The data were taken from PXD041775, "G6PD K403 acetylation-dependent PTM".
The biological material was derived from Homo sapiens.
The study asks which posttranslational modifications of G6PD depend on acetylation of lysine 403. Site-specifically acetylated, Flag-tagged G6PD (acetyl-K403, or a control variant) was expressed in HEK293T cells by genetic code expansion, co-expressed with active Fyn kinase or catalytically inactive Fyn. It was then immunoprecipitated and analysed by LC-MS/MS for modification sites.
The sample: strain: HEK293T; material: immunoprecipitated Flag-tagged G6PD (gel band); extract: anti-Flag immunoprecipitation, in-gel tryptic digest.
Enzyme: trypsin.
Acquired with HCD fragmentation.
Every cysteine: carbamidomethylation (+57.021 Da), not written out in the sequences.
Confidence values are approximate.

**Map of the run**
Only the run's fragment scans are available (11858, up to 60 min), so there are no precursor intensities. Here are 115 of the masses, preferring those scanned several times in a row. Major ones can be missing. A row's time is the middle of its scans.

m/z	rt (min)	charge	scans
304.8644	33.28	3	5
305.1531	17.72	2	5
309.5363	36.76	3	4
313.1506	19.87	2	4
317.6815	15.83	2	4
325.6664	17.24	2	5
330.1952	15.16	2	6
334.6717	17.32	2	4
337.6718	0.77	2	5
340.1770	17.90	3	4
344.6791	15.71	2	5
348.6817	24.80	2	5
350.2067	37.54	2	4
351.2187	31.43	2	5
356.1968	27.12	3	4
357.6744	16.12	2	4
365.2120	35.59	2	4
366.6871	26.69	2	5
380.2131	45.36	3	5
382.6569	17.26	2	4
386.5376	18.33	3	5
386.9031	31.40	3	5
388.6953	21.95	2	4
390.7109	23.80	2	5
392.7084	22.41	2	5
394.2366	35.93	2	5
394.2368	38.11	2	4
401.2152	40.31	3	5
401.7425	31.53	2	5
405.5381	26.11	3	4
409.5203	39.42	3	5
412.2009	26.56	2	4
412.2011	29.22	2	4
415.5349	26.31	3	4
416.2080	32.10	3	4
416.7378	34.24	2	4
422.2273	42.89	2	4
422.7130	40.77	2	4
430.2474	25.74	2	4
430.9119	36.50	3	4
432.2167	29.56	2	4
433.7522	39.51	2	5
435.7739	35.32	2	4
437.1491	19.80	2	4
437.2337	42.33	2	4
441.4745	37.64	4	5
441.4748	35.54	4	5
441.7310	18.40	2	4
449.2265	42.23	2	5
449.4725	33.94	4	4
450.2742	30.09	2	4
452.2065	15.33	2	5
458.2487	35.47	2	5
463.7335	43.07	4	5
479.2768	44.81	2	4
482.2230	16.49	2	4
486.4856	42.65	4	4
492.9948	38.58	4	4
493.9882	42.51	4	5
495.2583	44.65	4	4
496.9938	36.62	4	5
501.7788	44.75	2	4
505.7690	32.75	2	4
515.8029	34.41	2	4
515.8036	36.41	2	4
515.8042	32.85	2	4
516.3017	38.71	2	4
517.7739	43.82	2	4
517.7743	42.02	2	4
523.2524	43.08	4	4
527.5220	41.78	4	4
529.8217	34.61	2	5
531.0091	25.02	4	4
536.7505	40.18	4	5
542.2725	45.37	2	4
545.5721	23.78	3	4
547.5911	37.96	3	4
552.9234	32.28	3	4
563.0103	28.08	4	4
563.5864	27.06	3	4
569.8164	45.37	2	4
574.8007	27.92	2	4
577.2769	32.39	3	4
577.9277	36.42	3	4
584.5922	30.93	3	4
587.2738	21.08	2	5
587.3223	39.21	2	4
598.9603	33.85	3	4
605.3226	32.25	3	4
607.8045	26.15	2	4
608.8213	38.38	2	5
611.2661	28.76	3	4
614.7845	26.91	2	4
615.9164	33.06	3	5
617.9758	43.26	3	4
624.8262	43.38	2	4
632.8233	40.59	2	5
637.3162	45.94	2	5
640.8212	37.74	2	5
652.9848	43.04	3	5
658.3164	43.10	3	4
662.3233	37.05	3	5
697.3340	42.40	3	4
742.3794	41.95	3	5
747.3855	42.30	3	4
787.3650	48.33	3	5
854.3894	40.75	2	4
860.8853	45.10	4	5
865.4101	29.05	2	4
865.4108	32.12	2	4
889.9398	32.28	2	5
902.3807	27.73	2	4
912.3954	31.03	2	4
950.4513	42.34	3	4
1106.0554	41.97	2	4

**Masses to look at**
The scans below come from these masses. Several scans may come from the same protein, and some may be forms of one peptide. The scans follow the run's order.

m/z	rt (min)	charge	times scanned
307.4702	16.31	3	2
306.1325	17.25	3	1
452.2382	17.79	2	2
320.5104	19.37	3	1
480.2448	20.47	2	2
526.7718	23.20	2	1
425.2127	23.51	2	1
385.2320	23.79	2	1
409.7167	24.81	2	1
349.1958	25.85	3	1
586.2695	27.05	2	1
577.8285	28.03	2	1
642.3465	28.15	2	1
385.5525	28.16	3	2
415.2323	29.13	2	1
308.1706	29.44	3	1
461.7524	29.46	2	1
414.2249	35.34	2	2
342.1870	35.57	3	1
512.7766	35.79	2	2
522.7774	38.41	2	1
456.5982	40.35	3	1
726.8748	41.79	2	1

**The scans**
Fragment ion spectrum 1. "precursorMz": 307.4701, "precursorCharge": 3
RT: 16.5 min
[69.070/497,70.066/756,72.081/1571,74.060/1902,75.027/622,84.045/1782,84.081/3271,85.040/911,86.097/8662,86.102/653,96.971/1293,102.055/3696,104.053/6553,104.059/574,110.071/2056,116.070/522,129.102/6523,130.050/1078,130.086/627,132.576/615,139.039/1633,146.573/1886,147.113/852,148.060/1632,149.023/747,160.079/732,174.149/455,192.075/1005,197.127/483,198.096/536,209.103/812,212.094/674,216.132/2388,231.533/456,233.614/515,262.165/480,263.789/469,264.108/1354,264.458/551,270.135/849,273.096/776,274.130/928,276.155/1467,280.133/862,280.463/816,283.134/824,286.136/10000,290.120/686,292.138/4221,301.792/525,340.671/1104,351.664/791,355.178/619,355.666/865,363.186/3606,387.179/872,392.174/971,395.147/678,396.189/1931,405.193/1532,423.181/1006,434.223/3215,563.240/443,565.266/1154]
Possible identities:
1. M(+15.99)AHMASKE (confidence 0.95)
What each peak is: precursor-CH4SO 3+ = 286.14 | immonium M = 104.05 | b3-CH4SO = 292.14 | immonium E = 102.06 | y3 = 363.19 | immonium K-NH3 = 84.08 | y4 = 434.22 | immonium H = 110.07 | immonium E-H2O = 84.05 | y1 = 148.06 | y2 = 276.16 | y5 = 565.27 | y1-H2O = 130.05 | b4-CH4SO = 423.18 | y5-H2O 2+ = 274.13 | b7 2+ = 387.18 | y5 2+ = 283.13 | y4-NH3 2+ = 209.10 | y6 2+ = 351.66 | precursor-NH3 3+ = 301.79

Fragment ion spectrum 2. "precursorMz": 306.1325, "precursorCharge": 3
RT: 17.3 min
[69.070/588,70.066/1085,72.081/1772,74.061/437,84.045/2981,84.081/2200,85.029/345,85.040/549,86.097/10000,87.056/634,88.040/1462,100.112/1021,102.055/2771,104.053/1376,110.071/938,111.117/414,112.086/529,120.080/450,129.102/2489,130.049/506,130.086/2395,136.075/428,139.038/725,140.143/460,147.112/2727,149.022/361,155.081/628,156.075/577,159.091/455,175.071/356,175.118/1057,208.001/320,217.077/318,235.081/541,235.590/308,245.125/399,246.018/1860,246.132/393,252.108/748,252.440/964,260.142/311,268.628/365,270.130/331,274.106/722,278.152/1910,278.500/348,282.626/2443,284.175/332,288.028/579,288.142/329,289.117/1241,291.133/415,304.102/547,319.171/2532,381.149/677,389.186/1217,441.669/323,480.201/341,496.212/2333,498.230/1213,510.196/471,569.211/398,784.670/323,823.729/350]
Possible identities:
1. NHEEEMK (confidence 0.95)
What each peak is: immonium E-H2O = 84.05 | immonium E = 102.06 | y1 = 147.11 | y1-H2O = 129.10 | y1-NH3 = 130.09 | immonium K-NH3 = 84.08 | y2 = 278.15 | immonium M = 104.05 | y3-H2O = 389.19 | immonium H = 110.07 | b2 = 252.11 | b3 = 381.15 | a1 = 87.06 | b2-NH3 = 235.08 | b4 = 510.20 | y1 2+ = 74.06 | y4 2+ = 268.63 | y2-H2O = 260.14

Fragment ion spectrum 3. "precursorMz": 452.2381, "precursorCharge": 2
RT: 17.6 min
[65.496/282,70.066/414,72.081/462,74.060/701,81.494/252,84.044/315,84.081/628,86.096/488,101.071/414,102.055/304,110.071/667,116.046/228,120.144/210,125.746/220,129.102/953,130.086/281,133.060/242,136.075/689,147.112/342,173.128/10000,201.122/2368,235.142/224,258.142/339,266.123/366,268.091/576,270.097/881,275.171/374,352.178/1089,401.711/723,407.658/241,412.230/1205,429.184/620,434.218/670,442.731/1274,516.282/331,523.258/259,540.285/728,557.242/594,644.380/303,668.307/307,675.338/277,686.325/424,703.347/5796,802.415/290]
Possible identities:
1. TVYQHQK (confidence 0.99)
What each peak is: a2 = 173.13 | y5 = 703.35 | b2 = 201.12 | y3 = 412.23 | y5 2+ = 352.18 | y1-H2O = 129.10 | y4 = 540.29 | y6 2+ = 401.71 | a1 = 74.06 | immonium Y = 136.08 | immonium H = 110.07 | immonium K-NH3 = 84.08 | internal-YQH = 429.18 | internal-YQHQ = 557.24 | immonium V = 72.08 | y5-NH3 = 686.33 | immonium Q = 101.07 | y2 = 275.17 | internal-QH = 266.12 | y1 = 147.11 | y2-NH3 = 258.14 | immonium Q-NH3 = 84.04 | y6 = 802.42 | y1-NH3 = 130.09 | y4-NH3 = 523.26

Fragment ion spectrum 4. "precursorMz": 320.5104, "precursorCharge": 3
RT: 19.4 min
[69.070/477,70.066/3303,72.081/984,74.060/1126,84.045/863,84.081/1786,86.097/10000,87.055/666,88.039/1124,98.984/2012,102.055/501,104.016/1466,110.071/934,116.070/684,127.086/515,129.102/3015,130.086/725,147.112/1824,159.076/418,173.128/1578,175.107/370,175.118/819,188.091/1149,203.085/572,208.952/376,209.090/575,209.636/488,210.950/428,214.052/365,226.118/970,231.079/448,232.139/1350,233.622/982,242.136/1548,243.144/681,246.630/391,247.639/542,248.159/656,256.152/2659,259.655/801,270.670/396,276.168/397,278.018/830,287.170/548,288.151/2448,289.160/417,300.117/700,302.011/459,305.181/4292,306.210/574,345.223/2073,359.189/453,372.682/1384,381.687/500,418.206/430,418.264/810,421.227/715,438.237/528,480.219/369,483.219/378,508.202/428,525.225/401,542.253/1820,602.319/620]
Possible identities:
1. NKPSDLGTK (confidence 0.99)
What each peak is: immonium L/I = 86.10 | y3 = 305.18 | immonium P = 70.07 | y1-H2O = 129.10 | y3-NH3 = 288.15 | y1 = 147.11 | b5 = 542.25 | immonium K-NH3 = 84.08 | y1 2+ = 74.06 | immonium D = 88.04 | b2-NH3 = 226.12 | y4 = 418.26 | y1-NH3 = 130.09 | internal-PSD = 300.12 | y2-NH3 2+ = 116.07 | b2 = 243.14 | a1 = 87.06 | y2 = 248.16 | y3-H2O = 287.17 | y4 2+ = 209.64 | y7 2+ = 359.19 | internal-GT = 159.08 | b5-NH3 = 525.23

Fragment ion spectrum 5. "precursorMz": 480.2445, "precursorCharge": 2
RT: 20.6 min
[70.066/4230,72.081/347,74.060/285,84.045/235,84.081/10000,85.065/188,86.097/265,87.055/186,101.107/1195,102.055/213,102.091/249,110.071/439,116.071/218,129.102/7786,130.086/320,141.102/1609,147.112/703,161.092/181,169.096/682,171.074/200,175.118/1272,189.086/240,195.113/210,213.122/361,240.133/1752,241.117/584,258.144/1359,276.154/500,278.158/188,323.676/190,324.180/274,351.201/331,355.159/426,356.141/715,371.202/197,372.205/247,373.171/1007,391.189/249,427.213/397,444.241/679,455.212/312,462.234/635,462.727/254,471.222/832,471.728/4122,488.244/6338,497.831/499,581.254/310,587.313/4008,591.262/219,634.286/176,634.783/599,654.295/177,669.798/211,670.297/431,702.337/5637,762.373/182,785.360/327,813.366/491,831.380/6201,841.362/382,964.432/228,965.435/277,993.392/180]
Possible identities:
1. KEDVPSER (confidence 0.99)
What each peak is: immonium K-NH3 = 84.08 | y4 = 488.24 | y7 = 831.38 | y6 = 702.34 | immonium P = 70.07 | precursor-NH3 2+ = 471.73 | y5 = 587.31 | b2-H2O = 240.13 | b2 = 258.14 | y1 = 175.12 | a1 = 101.11 | b3 = 373.17 | y4-NH3 = 471.22 | b3-NH3 = 356.14 | b2-NH3 = 241.12 | y7-H2O = 813.37 | b3-H2O = 355.16 | immonium V = 72.08 | b7 = 785.36 | b4-NH3 = 455.21 | y3 = 391.19 | immonium E-H2O = 84.05 | immonium E = 102.06

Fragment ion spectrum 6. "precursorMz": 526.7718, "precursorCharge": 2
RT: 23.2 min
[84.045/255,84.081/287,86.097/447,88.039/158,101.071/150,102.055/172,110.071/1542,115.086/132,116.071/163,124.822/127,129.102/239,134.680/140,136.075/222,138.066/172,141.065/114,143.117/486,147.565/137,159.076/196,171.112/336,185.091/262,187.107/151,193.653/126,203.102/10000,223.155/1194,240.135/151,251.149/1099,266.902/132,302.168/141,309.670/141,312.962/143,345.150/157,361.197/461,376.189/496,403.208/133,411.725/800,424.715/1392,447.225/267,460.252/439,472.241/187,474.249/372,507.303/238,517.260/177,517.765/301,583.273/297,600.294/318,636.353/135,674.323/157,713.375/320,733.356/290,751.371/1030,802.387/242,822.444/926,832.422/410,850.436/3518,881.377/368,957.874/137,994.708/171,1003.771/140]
Possible identities:
1. HIQKEDVPS (confidence 0.99)
What each peak is: y2 = 203.10 | b7 = 850.44 | immonium H = 110.07 | a2 = 223.16 | b2 = 251.15 | b6 = 751.37 | a7 = 822.44 | b6 2+ = 376.19 | b3-H2O = 361.20 | immonium L/I = 86.10 | b7-H2O = 832.42 | b8 2+ = 474.25 | precursor-H2O 2+ = 517.77 | b6-H2O = 733.36 | immonium K-NH3 = 84.08 | y2-H2O = 185.09 | immonium E-H2O = 84.05 | y7 = 802.39 | b4 = 507.30 | internal-KEDV = 472.24 | immonium E = 102.06 | y1-H2O = 88.04 | y6 = 674.32 | immonium Q = 101.07 | y3 = 302.17 | b5-H2O 2+ = 309.67

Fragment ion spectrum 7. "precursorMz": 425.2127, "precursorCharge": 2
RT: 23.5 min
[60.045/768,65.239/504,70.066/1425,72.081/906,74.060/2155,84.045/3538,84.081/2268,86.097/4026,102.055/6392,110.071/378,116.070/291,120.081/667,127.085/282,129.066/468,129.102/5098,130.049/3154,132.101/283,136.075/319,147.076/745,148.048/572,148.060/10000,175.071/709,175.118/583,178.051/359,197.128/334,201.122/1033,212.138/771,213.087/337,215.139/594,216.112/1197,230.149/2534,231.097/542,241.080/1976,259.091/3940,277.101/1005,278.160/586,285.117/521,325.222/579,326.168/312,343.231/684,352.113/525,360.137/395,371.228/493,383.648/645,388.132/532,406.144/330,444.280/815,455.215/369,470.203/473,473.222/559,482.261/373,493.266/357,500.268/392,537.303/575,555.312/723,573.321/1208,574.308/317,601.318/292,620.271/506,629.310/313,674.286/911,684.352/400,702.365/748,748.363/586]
Possible identities:
1. TKLTEEE (confidence 0.99)
What each peak is: y1 = 148.06 | immonium E = 102.06 | immonium L/I = 86.10 | y2-H2O = 259.09 | immonium E-H2O = 84.05 | y1-H2O = 130.05 | b2 = 230.15 | immonium K-NH3 = 84.08 | a1 = 74.06 | b5 = 573.32 | y2 = 277.10 | b4 = 444.28 | b2-H2O = 212.14 | b6 = 702.37 | b5-H2O = 555.31 | b3 = 343.23 | internal-LT = 215.14 | y6 = 748.36 | b5-H2O 2+ = 278.16 | b3-H2O = 325.22 | internal-LTEE = 473.22 | internal-TE = 231.10 | y3-H2O = 388.13 | y5 = 620.27 | b6-H2O = 684.35 | internal-TEE = 360.14 | internal-TE-H2O = 213.09 | internal-LT-H2O = 197.13 | y3 = 406.14

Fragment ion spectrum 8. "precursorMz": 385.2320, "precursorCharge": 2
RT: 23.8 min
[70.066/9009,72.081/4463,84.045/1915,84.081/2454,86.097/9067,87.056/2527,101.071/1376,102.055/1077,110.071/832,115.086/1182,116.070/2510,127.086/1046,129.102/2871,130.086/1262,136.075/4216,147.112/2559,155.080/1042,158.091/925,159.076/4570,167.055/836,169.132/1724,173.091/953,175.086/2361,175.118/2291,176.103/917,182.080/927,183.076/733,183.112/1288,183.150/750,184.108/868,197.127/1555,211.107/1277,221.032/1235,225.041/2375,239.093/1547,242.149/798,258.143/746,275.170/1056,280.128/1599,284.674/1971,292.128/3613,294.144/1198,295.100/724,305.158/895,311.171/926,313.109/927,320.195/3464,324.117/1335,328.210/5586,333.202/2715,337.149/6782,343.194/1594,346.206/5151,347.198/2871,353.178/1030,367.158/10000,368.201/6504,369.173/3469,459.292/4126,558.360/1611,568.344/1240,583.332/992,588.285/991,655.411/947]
Possible identities:
1. NPVIAQK (confidence 0.95)
What each peak is: immonium L/I = 86.10 | immonium P = 70.07 | y6 2+ = 328.21 | y3 = 346.21 | immonium V = 72.08 | y4 = 459.29 | y1-H2O = 129.10 | y1 = 147.11 | a1 = 87.06 | immonium K-NH3 = 84.08 | immonium Q-NH3 = 84.05 | y5 = 558.36 | immonium Q = 101.07 | y1-NH3 = 130.09 | b3-NH3 = 294.14 | y2 = 275.17 | y6 = 655.41 | b3 = 311.17 | a2 = 184.11 | y2-NH3 = 258.14

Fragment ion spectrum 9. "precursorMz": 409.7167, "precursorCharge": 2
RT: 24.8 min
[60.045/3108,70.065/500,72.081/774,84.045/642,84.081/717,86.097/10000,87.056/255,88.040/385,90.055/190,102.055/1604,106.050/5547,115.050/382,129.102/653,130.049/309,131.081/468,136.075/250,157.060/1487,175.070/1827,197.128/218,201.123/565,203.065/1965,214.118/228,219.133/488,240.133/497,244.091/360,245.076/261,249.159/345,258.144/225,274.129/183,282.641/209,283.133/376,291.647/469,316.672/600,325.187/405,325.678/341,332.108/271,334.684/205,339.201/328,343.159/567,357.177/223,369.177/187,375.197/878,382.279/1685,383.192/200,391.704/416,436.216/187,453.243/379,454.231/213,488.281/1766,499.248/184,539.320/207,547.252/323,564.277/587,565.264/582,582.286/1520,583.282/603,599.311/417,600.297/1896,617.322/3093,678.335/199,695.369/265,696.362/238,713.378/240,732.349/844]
Possible identities:
1. EKVNELS (confidence 0.80)
What each peak is: immonium L/I = 86.10 | y1 = 106.05 | immonium S = 60.05 | b5 = 600.30 | a1 = 102.06 | b5-H2O = 582.29 | immonium V = 72.08 | immonium K-NH3 = 84.08 | immonium E-H2O = 84.05 | internal-VNE = 343.16 | y2-H2O = 201.12 | b2-H2O = 240.13 | y2 = 219.13 | b5-H2O 2+ = 291.65 | y1-H2O = 88.04 | b4-H2O = 453.24 | internal-NE = 244.09 | b3-H2O = 339.20 | b6-H2O = 695.37 | immonium N = 87.06 | b6 = 713.38 | internal-VN = 214.12 | b2 = 258.14 | internal-NEL = 357.18 | b4-NH3 = 454.23

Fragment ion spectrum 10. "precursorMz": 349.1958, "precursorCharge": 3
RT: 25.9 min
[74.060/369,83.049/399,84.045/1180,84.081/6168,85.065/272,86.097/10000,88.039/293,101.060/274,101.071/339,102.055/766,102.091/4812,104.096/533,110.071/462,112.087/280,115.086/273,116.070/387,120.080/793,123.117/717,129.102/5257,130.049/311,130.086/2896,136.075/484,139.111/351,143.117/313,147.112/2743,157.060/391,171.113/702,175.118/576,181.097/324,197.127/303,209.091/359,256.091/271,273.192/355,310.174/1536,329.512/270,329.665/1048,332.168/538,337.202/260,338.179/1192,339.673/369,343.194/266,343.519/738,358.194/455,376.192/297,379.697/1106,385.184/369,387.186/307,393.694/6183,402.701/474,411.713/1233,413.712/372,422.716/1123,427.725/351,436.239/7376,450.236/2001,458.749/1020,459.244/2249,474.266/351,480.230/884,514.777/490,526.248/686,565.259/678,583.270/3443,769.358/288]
Possible identities:
1. SREREQIK (confidence 0.95)
What each peak is: immonium L/I = 86.10 | b6 2+ = 393.69 | immonium K-NH3 = 84.08 | y1-H2O = 129.10 | y1-NH3 = 130.09 | y1 = 147.11 | b7 2+ = 450.24 | immonium E-H2O = 84.05 | b5 2+ = 329.67 | immonium E = 102.06 | precursor-NH3 3+ = 343.52 | y1 2+ = 74.06 | b6-NH3 2+ = 385.18 | immonium Q = 101.07 | b6-NH3 = 769.36 | immonium R-NH3 = 112.09 | precursor-H2O 3+ = 343.19 | y5 2+ = 337.20

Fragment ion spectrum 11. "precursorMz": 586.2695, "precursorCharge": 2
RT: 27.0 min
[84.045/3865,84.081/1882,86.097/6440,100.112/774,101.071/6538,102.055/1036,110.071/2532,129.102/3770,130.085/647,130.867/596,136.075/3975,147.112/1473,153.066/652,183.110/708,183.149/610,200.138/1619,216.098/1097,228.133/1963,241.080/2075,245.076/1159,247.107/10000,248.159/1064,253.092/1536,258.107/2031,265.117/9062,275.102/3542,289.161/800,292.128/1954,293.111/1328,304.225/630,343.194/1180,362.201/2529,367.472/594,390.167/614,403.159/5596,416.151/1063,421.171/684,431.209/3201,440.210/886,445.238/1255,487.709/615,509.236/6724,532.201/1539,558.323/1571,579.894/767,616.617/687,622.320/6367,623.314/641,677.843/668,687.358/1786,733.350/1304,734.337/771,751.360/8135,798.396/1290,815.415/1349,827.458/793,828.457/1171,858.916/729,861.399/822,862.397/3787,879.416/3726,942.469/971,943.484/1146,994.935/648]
Possible identities:
1. EYQELM(+15.99)NTK (confidence 0.99)
What each peak is: a2 = 265.12 | y6 = 751.36 | y4 = 509.24 | immonium Q = 101.07 | immonium L/I = 86.10 | y5 = 622.32 | b3-H2O = 403.16 | immonium Y = 136.08 | immonium E-H2O = 84.05 | y7-NH3 = 862.40 | y1-H2O = 129.10 | y7 = 879.42 | b2-H2O = 275.10 | y7-H2O 2+ = 431.21 | y3 = 362.20 | internal-QE = 258.11 | internal-YQ = 292.13 | immonium K-NH3 = 84.08 | y5-CH4SO = 558.32 | b4-H2O = 532.20 | y1 = 147.11 | b2 = 293.11 | y6-H2O = 733.35 | y4-CH4SO = 445.24 | internal-NT = 216.10 | y2 = 248.16 | a1 = 102.06 | y7 2+ = 440.21 | y6-NH3 = 734.34 | b3 = 421.17 | y1-NH3 = 130.09 | internal-ELM(+15.99) = 390.17

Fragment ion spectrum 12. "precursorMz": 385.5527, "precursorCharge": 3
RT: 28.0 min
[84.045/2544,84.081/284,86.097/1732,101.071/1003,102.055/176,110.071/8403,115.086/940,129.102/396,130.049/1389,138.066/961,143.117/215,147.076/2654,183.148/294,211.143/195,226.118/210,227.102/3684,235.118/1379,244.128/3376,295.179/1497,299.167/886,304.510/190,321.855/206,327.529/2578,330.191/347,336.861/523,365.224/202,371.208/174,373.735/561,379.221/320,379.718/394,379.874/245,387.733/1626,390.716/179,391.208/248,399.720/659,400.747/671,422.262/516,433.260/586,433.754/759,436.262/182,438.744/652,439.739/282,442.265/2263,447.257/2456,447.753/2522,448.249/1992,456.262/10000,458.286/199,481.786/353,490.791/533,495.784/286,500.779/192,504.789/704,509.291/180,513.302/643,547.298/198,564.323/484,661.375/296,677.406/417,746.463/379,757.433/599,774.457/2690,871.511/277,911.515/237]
Possible identities:
1. HPIKHQGLPQ (confidence 0.99)
What each peak is: b8 2+ = 456.26 | immonium H = 110.07 | y2-NH3 = 227.10 | y2 = 244.13 | y1 = 147.08 | immonium Q-NH3 = 84.05 | b8-NH3 2+ = 447.75 | b8-H2O 2+ = 447.26 | immonium L/I = 86.10 | y1-NH3 = 130.05 | b2 = 235.12 | immonium Q = 101.07 | internal-QGL = 299.17 | b9 2+ = 504.79 | b7 2+ = 399.72 | b3-H2O = 330.19 | internal-PIKHQG = 661.38 | internal-PI-CO = 183.15 | b9-H2O 2+ = 495.78 | immonium K-NH3 = 84.08 | b7-NH3 2+ = 391.21 | precursor-NH3 3+ = 379.87 | b8 = 911.52 | y2-H2O = 226.12 | b4-H2O = 458.29 | internal-PI = 211.14 | y9-NH3 2+ = 500.78 | y9 2+ = 509.29 | b7-H2O 2+ = 390.72 | b6 2+ = 371.21

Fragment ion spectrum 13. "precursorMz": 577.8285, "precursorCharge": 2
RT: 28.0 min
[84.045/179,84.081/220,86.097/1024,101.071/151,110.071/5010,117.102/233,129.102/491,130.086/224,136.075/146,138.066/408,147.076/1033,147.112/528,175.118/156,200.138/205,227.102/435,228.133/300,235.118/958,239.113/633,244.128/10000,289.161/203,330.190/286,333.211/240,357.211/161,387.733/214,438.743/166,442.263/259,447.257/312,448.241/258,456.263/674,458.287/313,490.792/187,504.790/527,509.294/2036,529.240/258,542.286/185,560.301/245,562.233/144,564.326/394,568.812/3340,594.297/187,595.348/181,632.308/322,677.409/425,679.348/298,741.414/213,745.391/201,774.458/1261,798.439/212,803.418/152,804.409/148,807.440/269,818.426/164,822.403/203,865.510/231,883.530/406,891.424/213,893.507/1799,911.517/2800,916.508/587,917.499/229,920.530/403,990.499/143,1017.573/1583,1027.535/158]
The same neutral mass as scan 12, at another charge and at about the same time. Recurring here: scan 12's b2, b8, b8 2+, b9 2+, y1, y2 and y9 2+.
Possible identities:
1. HPIKHQGLPQ (confidence 0.90)
What each peak is: y2 = 244.13 | immonium H = 110.07 | precursor-H2O 2+ = 568.81 | b8 = 911.52 | y9 2+ = 509.29 | b8-H2O = 893.51 | y9 = 1017.57 | y1 = 147.08 | immonium L/I = 86.10 | b2 = 235.12 | b8 2+ = 456.26 | b9 2+ = 504.79 | y2-NH3 = 227.10 | y8 = 920.53 | b4-H2O = 458.29 | b8-H2O 2+ = 447.26 | y6 = 679.35 | b3-H2O = 330.19 | y7 = 807.44 | immonium K-NH3 = 84.08 | b6 = 741.41 | b7 = 798.44 | y5 = 542.29 | b5-H2O = 595.35 | immonium Q-NH3 = 84.05 | y3 = 357.21 | immonium Q = 101.07

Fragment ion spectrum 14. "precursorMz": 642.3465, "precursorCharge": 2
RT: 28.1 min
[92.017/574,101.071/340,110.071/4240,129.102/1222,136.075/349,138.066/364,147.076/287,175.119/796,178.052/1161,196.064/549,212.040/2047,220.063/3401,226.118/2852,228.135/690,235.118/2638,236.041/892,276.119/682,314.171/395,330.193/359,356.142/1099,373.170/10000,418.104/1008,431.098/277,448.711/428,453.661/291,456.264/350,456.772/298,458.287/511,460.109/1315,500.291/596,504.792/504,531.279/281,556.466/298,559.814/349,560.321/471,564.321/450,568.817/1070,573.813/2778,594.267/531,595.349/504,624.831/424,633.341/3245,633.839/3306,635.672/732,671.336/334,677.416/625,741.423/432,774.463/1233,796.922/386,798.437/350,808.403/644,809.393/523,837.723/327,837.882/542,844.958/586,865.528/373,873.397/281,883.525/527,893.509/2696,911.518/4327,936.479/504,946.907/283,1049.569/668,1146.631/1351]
Against scan 13, this peptide measures about 129.04 Da heavier. The peaks in common include scan 13's b2, b6, b7, b8, b8 2+ and b9 2+. Moved by the same mass: scan 13's y1 to 276.12 (y2 here), y2 to 373.17 (y3 here), y5 to 671.34 (y6 here), y7 to 936.48 (y8 here), y8 to 1049.57 (y9 here).
Possible identities:
1. HPIKHQGLPQE (confidence 0.99)
What each peak is: y3 = 373.17 | b8 = 911.52 | immonium H = 110.07 | precursor-NH3 2+ = 633.84 | precursor-H2O 2+ = 633.34 | internal-PQ = 226.12 | y10 2+ = 573.81 | b8-H2O = 893.51 | b2 = 235.12 | y10 = 1146.63 | y3-NH3 = 356.14 | b10 2+ = 568.82 | y2 = 276.12 | y9 = 1049.57 | y7 = 808.40 | a8 = 883.53 | b4-H2O = 458.29 | b9 2+ = 504.79 | b5-H2O = 595.35 | y8 = 936.48 | b6 = 741.42 | b3-H2O = 330.19 | b8 2+ = 456.26 | b7 = 798.44 | b10-H2O 2+ = 559.81 | immonium Q = 101.07 | y6 = 671.34

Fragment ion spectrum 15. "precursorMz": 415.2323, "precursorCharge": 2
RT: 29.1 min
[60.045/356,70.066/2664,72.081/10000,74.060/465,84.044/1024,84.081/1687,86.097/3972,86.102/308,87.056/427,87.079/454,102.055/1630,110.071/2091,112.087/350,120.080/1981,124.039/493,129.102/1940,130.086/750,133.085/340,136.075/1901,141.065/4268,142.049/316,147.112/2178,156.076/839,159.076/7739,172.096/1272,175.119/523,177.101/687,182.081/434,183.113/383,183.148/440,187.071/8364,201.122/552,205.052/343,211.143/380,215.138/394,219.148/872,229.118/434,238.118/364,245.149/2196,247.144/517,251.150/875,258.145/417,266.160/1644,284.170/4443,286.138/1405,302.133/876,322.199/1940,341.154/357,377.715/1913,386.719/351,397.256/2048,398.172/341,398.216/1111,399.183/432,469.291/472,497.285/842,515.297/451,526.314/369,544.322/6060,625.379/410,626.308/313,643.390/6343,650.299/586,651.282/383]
Possible identities:
1. GEVFIHK (confidence 0.99)
What each peak is: immonium V = 72.08 | b2 = 187.07 | a2 = 159.08 | y5 = 643.39 | y4 = 544.32 | y2 = 284.17 | immonium L/I = 86.10 | y1 = 147.11 | immonium H = 110.07 | y3 = 397.26 | immonium F = 120.08 | y1-H2O = 129.10 | y5 2+ = 322.20 | y6-H2O 2+ = 377.72 | immonium K-NH3 = 84.08 | y2-H2O = 266.16 | immonium E = 102.06 | b3 = 286.14 | internal-FIH = 398.22 | immonium E-H2O = 84.04 | internal-IH = 251.15 | internal-VF-CO = 219.15 | internal-VFIH = 497.29 | y1-NH3 = 130.09 | internal-EV-CO = 201.12 | internal-VF = 247.14 | internal-EV = 229.12 | a3 = 258.15 | y4-H2O = 526.31 | y6 2+ = 386.72

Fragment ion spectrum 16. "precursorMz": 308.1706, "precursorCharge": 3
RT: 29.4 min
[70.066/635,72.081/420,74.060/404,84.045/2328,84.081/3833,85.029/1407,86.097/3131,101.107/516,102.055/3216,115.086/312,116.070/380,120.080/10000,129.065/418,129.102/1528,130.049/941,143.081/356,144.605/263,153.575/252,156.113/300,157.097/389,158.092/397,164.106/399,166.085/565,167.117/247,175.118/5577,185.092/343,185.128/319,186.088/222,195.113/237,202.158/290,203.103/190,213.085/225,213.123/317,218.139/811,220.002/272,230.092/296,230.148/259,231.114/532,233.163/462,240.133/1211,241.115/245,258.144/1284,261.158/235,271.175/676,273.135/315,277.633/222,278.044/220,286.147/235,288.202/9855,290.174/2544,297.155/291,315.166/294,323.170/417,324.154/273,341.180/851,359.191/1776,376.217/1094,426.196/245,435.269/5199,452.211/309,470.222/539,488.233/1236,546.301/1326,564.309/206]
Possible identities:
1. KETEFLR (confidence 0.98)
What each peak is: immonium F = 120.08 | y2 = 288.20 | y1 = 175.12 | y3 = 435.27 | immonium K-NH3 = 84.08 | immonium E = 102.06 | immonium L/I = 86.10 | immonium E-H2O = 84.05 | b3 = 359.19 | y4-H2O = 546.30 | b2 = 258.14 | b4 = 488.23 | b2-H2O = 240.13 | b3-H2O = 341.18 | y3 2+ = 218.14 | y2-NH3 = 271.18 | b4-H2O = 470.22 | a1 = 101.11 | internal-FL-CO = 233.16 | immonium T = 74.06 | y1-NH3 = 158.09 | y2 2+ = 144.61 | a2 = 230.15 | b2-NH3 = 241.12 | internal-FL = 261.16 | y4 = 564.31

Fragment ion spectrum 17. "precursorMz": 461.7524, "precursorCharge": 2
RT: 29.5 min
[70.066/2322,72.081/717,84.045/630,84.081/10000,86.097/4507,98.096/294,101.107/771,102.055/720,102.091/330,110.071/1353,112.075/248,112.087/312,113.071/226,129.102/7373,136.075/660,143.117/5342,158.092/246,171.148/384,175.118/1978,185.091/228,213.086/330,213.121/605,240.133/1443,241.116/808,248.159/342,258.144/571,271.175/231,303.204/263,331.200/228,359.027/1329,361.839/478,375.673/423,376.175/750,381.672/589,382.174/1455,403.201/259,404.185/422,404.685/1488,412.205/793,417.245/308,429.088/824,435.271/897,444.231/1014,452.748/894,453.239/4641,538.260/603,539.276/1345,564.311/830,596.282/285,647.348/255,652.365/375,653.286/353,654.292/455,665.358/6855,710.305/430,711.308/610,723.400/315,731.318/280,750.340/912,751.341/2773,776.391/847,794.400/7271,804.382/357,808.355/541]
Same neutral mass as scan 16, at another charge and at about the same time. The peaks in common include scan 16's b2, y1, y3 and y4.
Possible identities:
1. KETEFLR (confidence 0.99)
What each peak is: immonium K-NH3 = 84.08 | y6 = 794.40 | y5 = 665.36 | precursor-NH3 2+ = 453.24 | immonium L/I = 86.10 | y1 = 175.12 | b2-H2O = 240.13 | y3 = 435.27 | precursor-H2O 2+ = 452.75 | y6-H2O = 776.39 | y4 = 564.31 | b2-NH3 = 241.12 | a1 = 101.11 | immonium E = 102.06 | immonium E-H2O = 84.05 | b2 = 258.14 | immonium R-NH3 = 112.09 | y5-H2O = 647.35 | y1-NH3 = 158.09 | y2-NH3 = 271.18 | a3 = 331.20

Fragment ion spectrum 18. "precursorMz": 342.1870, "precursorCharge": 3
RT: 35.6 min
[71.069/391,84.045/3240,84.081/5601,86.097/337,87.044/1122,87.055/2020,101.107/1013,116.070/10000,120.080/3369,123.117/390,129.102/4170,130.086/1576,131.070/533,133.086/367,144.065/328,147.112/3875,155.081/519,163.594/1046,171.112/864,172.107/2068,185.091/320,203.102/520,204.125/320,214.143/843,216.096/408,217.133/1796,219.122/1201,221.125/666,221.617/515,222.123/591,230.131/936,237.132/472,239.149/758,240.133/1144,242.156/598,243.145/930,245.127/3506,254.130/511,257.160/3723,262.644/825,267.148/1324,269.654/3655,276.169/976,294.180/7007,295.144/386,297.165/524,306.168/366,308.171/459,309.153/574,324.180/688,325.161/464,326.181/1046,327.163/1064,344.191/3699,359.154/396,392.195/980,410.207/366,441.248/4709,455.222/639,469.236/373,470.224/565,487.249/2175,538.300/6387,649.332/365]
Possible identities:
1. KDDKMLFK (confidence 0.90)
What each peak is: y2 = 294.18 | y4 = 538.30 | immonium K-NH3 = 84.08 | y1-H2O = 129.10 | y1 = 147.11 | y4 2+ = 269.65 | immonium F = 120.08 | b4 = 487.25 | y1-NH3 = 130.09 | a1 = 101.11 | internal-MLF = 392.20 | y2-H2O = 276.17 | b4-NH3 = 470.22 | b3 = 359.15 | b4-H2O = 469.24 | immonium L/I = 86.10

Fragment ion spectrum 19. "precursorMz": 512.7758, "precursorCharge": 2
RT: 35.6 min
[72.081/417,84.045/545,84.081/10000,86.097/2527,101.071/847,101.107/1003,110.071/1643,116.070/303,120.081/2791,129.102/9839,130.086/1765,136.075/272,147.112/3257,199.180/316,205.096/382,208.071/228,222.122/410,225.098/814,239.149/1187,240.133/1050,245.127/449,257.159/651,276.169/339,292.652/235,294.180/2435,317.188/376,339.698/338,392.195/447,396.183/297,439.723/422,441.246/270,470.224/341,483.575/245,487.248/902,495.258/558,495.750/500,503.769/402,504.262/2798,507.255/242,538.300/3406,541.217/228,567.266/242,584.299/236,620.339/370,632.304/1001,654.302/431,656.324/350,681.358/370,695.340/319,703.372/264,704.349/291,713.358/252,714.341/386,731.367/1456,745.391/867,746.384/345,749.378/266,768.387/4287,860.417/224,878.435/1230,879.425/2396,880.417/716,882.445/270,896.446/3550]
Same neutral mass as scan 18, in a different charge state and at about the same time. Recurring here: that scan's b4, y1, y2 and y4.
Possible identities:
1. KDDKMLFK (confidence 0.85)
What each peak is: immonium K-NH3 = 84.08 | y1-H2O = 129.10 | y7 = 896.45 | y4 = 538.30 | y1 = 147.11 | precursor-NH3 2+ = 504.26 | immonium F = 120.08 | immonium L/I = 86.10 | y2 = 294.18 | y7-NH3 = 879.43 | y1-NH3 = 130.09 | b6 = 731.37 | b7 = 878.44 | a1 = 101.11 | b4 = 487.25 | internal-MLF = 392.20 | b7 2+ = 439.72 | precursor-H2O 2+ = 503.77 | b6-NH3 = 714.34 | b4-NH3 = 470.22 | y2-H2O = 276.17 | a6 = 703.37 | b6-H2O = 713.36 | b7-H2O = 860.42

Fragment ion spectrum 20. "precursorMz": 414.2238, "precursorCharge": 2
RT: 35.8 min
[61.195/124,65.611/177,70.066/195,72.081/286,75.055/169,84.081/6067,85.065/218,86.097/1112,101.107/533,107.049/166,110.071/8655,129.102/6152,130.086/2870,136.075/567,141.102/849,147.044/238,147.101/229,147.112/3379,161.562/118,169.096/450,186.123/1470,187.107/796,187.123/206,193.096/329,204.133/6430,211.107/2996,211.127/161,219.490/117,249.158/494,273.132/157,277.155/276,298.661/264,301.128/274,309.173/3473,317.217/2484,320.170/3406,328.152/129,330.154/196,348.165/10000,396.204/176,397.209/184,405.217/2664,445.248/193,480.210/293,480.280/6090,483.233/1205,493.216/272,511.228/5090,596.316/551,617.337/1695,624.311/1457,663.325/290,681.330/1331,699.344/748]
Possible identities:
1. (-17.03)-QVHYIGK (confidence 0.70)
What each peak is: b3 = 348.17 | immonium H = 110.07 | y2 = 204.13 | y1-H2O = 129.10 | y4 = 480.28 | immonium K-NH3 = 84.08 | b4 = 511.23 | y5 2+ = 309.17 | a3 = 320.17 | y1 = 147.11 | b2 = 211.11 | y1-NH3 = 130.09 | precursor-H2O 2+ = 405.22 | y3 = 317.22 | y5 = 617.34 | y2-H2O = 186.12 | b5 = 624.31 | b6 = 681.33 | a4 = 483.23 | immonium L/I = 86.10 | y2-NH3 = 187.11 | immonium Y = 136.08 | a5 = 596.32 | immonium K = 101.11 | internal-YI-CO = 249.16 | b2-H2O = 193.10 | b6-H2O = 663.33 | immonium V = 72.08 | internal-YI = 277.16 | internal-HY = 301.13 | b4-H2O = 493.22 | b3-H2O = 330.15 | internal-HY-CO = 273.13

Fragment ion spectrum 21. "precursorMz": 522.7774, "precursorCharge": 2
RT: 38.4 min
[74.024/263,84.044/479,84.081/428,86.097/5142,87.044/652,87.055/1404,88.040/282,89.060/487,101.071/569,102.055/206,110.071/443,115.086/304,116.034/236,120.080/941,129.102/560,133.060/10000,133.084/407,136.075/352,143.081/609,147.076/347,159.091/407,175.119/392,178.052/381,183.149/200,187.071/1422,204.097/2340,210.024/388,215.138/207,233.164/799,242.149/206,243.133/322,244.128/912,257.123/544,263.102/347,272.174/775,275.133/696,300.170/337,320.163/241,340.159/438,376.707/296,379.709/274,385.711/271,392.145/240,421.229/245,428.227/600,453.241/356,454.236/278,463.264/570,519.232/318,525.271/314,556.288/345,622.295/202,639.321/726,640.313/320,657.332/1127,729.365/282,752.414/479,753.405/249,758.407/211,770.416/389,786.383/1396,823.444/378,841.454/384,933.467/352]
Possible identities:
1. WIQQTIAAN (confidence 0.99)
What each peak is: y1 = 133.06 | immonium L/I = 86.10 | y2 = 204.10 | y2-NH3 = 187.07 | immonium N = 87.06 | b5 = 657.33 | a2 = 272.17 | b5-H2O = 639.32 | y3 = 275.13 | internal-AA = 143.08 | b3 = 428.23 | immonium Q = 101.07 | y3-H2O = 257.12 | immonium Q-NH3 = 84.04 | immonium W = 159.09 | b6 = 770.42 | b7 = 841.45 | b7-H2O = 823.44 | b4 = 556.29 | b2 = 300.17 | internal-AA-CO = 115.09 | y1-NH3 = 116.03 | internal-TI = 215.14 | internal-IQ = 242.15

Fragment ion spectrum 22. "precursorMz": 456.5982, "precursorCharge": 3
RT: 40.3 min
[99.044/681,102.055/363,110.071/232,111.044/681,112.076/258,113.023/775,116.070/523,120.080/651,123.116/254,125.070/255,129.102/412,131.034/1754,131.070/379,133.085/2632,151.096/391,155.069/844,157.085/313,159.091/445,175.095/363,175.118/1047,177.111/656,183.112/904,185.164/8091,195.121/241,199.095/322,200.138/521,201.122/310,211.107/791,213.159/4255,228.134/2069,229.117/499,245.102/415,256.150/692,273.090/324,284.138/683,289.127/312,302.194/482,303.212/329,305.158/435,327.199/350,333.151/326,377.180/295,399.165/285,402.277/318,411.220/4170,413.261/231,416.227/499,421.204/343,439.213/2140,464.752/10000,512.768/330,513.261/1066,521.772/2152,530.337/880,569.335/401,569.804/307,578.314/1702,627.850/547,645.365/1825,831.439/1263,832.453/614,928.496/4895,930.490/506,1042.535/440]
Possible identities:
1. IVLNPWDQVKR (confidence 0.99)
What each peak is: y7 2+ = 464.75 | a2 = 185.16 | y7 = 928.50 | b2 = 213.16 | y8 2+ = 521.77 | internal-LN = 228.13 | y5 = 645.37 | y9 2+ = 578.31 | y6 = 831.44 | y8-NH3 2+ = 513.26 | y1 = 175.12 | y4 = 530.34 | internal-PW = 284.14 | y10 2+ = 627.85 | internal-LN-CO = 200.14 | y6 2+ = 416.23 | immonium W = 159.09 | y8 = 1042.54 | internal-VLN = 327.20 | y8-H2O 2+ = 512.77 | y2 = 303.21 | y3 = 402.28 | y9-NH3 2+ = 569.80 | internal-PWD = 399.17

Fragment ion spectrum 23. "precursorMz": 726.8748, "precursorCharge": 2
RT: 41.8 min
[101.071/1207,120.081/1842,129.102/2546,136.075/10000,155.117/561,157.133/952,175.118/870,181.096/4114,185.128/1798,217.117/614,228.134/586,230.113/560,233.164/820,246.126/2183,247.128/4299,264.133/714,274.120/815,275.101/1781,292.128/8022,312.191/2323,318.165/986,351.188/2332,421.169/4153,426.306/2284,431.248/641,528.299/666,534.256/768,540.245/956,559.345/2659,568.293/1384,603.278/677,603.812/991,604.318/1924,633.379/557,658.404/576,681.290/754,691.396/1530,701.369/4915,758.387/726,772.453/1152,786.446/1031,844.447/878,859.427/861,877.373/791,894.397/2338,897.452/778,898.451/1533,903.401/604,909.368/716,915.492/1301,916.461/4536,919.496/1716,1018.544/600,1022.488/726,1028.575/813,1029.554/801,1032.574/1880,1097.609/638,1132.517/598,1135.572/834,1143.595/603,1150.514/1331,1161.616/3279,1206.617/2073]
Possible identities:
1. YQELM(+15.99)NVKLALD (confidence 0.99)
What each peak is: immonium Y = 136.08 | b2 = 292.13 | y2 = 247.13 | b3 = 421.17 | y10 = 1161.62 | y5 = 559.35 | b7 = 894.40 | internal-KLAL = 426.31 | b10 = 1206.62 | y9 = 1032.57 | internal-LA = 185.13 | b2-NH3 = 275.10 | y8 = 919.50 | b9 2+ = 568.29 | immonium Q = 101.07 | y7 = 772.45 | b10 2+ = 603.81 | y3 = 318.17 | internal-LA-CO = 157.13 | b9 = 1135.57 | b2-H2O = 274.12 | b7-NH3 = 877.37 | b4 = 534.26 | b5 = 681.29 | b8 = 1022.49 | a2 = 264.13 | y4 = 431.25 | y10-CH4SO = 1097.61 | y10-H2O = 1143.60 | y6 = 658.40

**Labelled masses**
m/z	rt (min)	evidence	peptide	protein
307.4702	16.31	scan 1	M(+15.99)AHMASKE	GAPDH
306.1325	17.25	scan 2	NHEEEMK	KRT10 (or a close relative), a contaminant
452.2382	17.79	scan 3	TVYQHQK	CSN1S2 of Bos taurus, a contaminant
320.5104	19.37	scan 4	NKPSDLGTK	STIP1
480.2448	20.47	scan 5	KEDVPSER	CSN1S1 of Bos taurus, a contaminant
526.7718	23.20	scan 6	HIQKEDVPS	CSN1S1 of Bos taurus, a contaminant
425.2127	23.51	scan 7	TKLTEEE	CSN1S2 of Bos taurus, a contaminant
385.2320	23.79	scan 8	NPVIAQK	STIP1
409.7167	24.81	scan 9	EKVNELS (uncertain)	CSN1S1 of Bos taurus, a contaminant, if the peptide is right
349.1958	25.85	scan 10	SREREQIK	KRT1 (or a close relative), a contaminant
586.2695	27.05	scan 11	EYQELM(+15.99)NTK	KRT5 (or a close relative), a contaminant
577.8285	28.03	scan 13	HPIKHQGLPQ	CSN1S1 of Bos taurus, a contaminant
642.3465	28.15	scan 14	HPIKHQGLPQE	CSN1S1 of Bos taurus, a contaminant
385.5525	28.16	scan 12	HPIKHQGLPQ	CSN1S1 of Bos taurus, a contaminant
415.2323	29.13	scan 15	GEVFIHK	NONO
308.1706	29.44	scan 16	KETEFLR	STK38L (or a close relative)
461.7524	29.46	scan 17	KETEFLR	STK38L (or a close relative)
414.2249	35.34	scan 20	(-17.03)-QVHYIGK (uncertain)	-
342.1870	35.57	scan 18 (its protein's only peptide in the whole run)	KDDKMLFK	SHCBP1L (rests on one peptide)
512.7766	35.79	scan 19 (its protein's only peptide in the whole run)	KDDKMLFK	SHCBP1L (rests on one peptide)
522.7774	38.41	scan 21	WIQQTIAAN	Trypsin (P00761) of Sus scrofa, a contaminant
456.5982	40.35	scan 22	IVLNPWDQVKR	CSN1S2 of Bos taurus, a contaminant
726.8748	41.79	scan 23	YQELM(+15.99)NVKLALD	KRT2 (or a close relative), a contaminant

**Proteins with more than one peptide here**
- Scans 3, 7 and 22: 3 peptides of Alpha-S2-casein (CSN1S2, P02663, Bos taurus), a common contaminant. These scans cover residues 119-129, 166-172 and 197-203 of its 222 residues.
- Scans 4 and 8: 2 peptides of Stress-induced-phosphoprotein 1 (STIP1, P31948). These scans cover residues 161-169 and 524-530 of its 543 residues.
- Scans 5, 6, 12, 13 and 14: 4 peptides of Alpha-S1-casein (CSN1S1, P02662, Bos taurus), a common contaminant. These scans cover residues 19-29 and 95-105 of its 214 residues. Scan 9 may belong here too.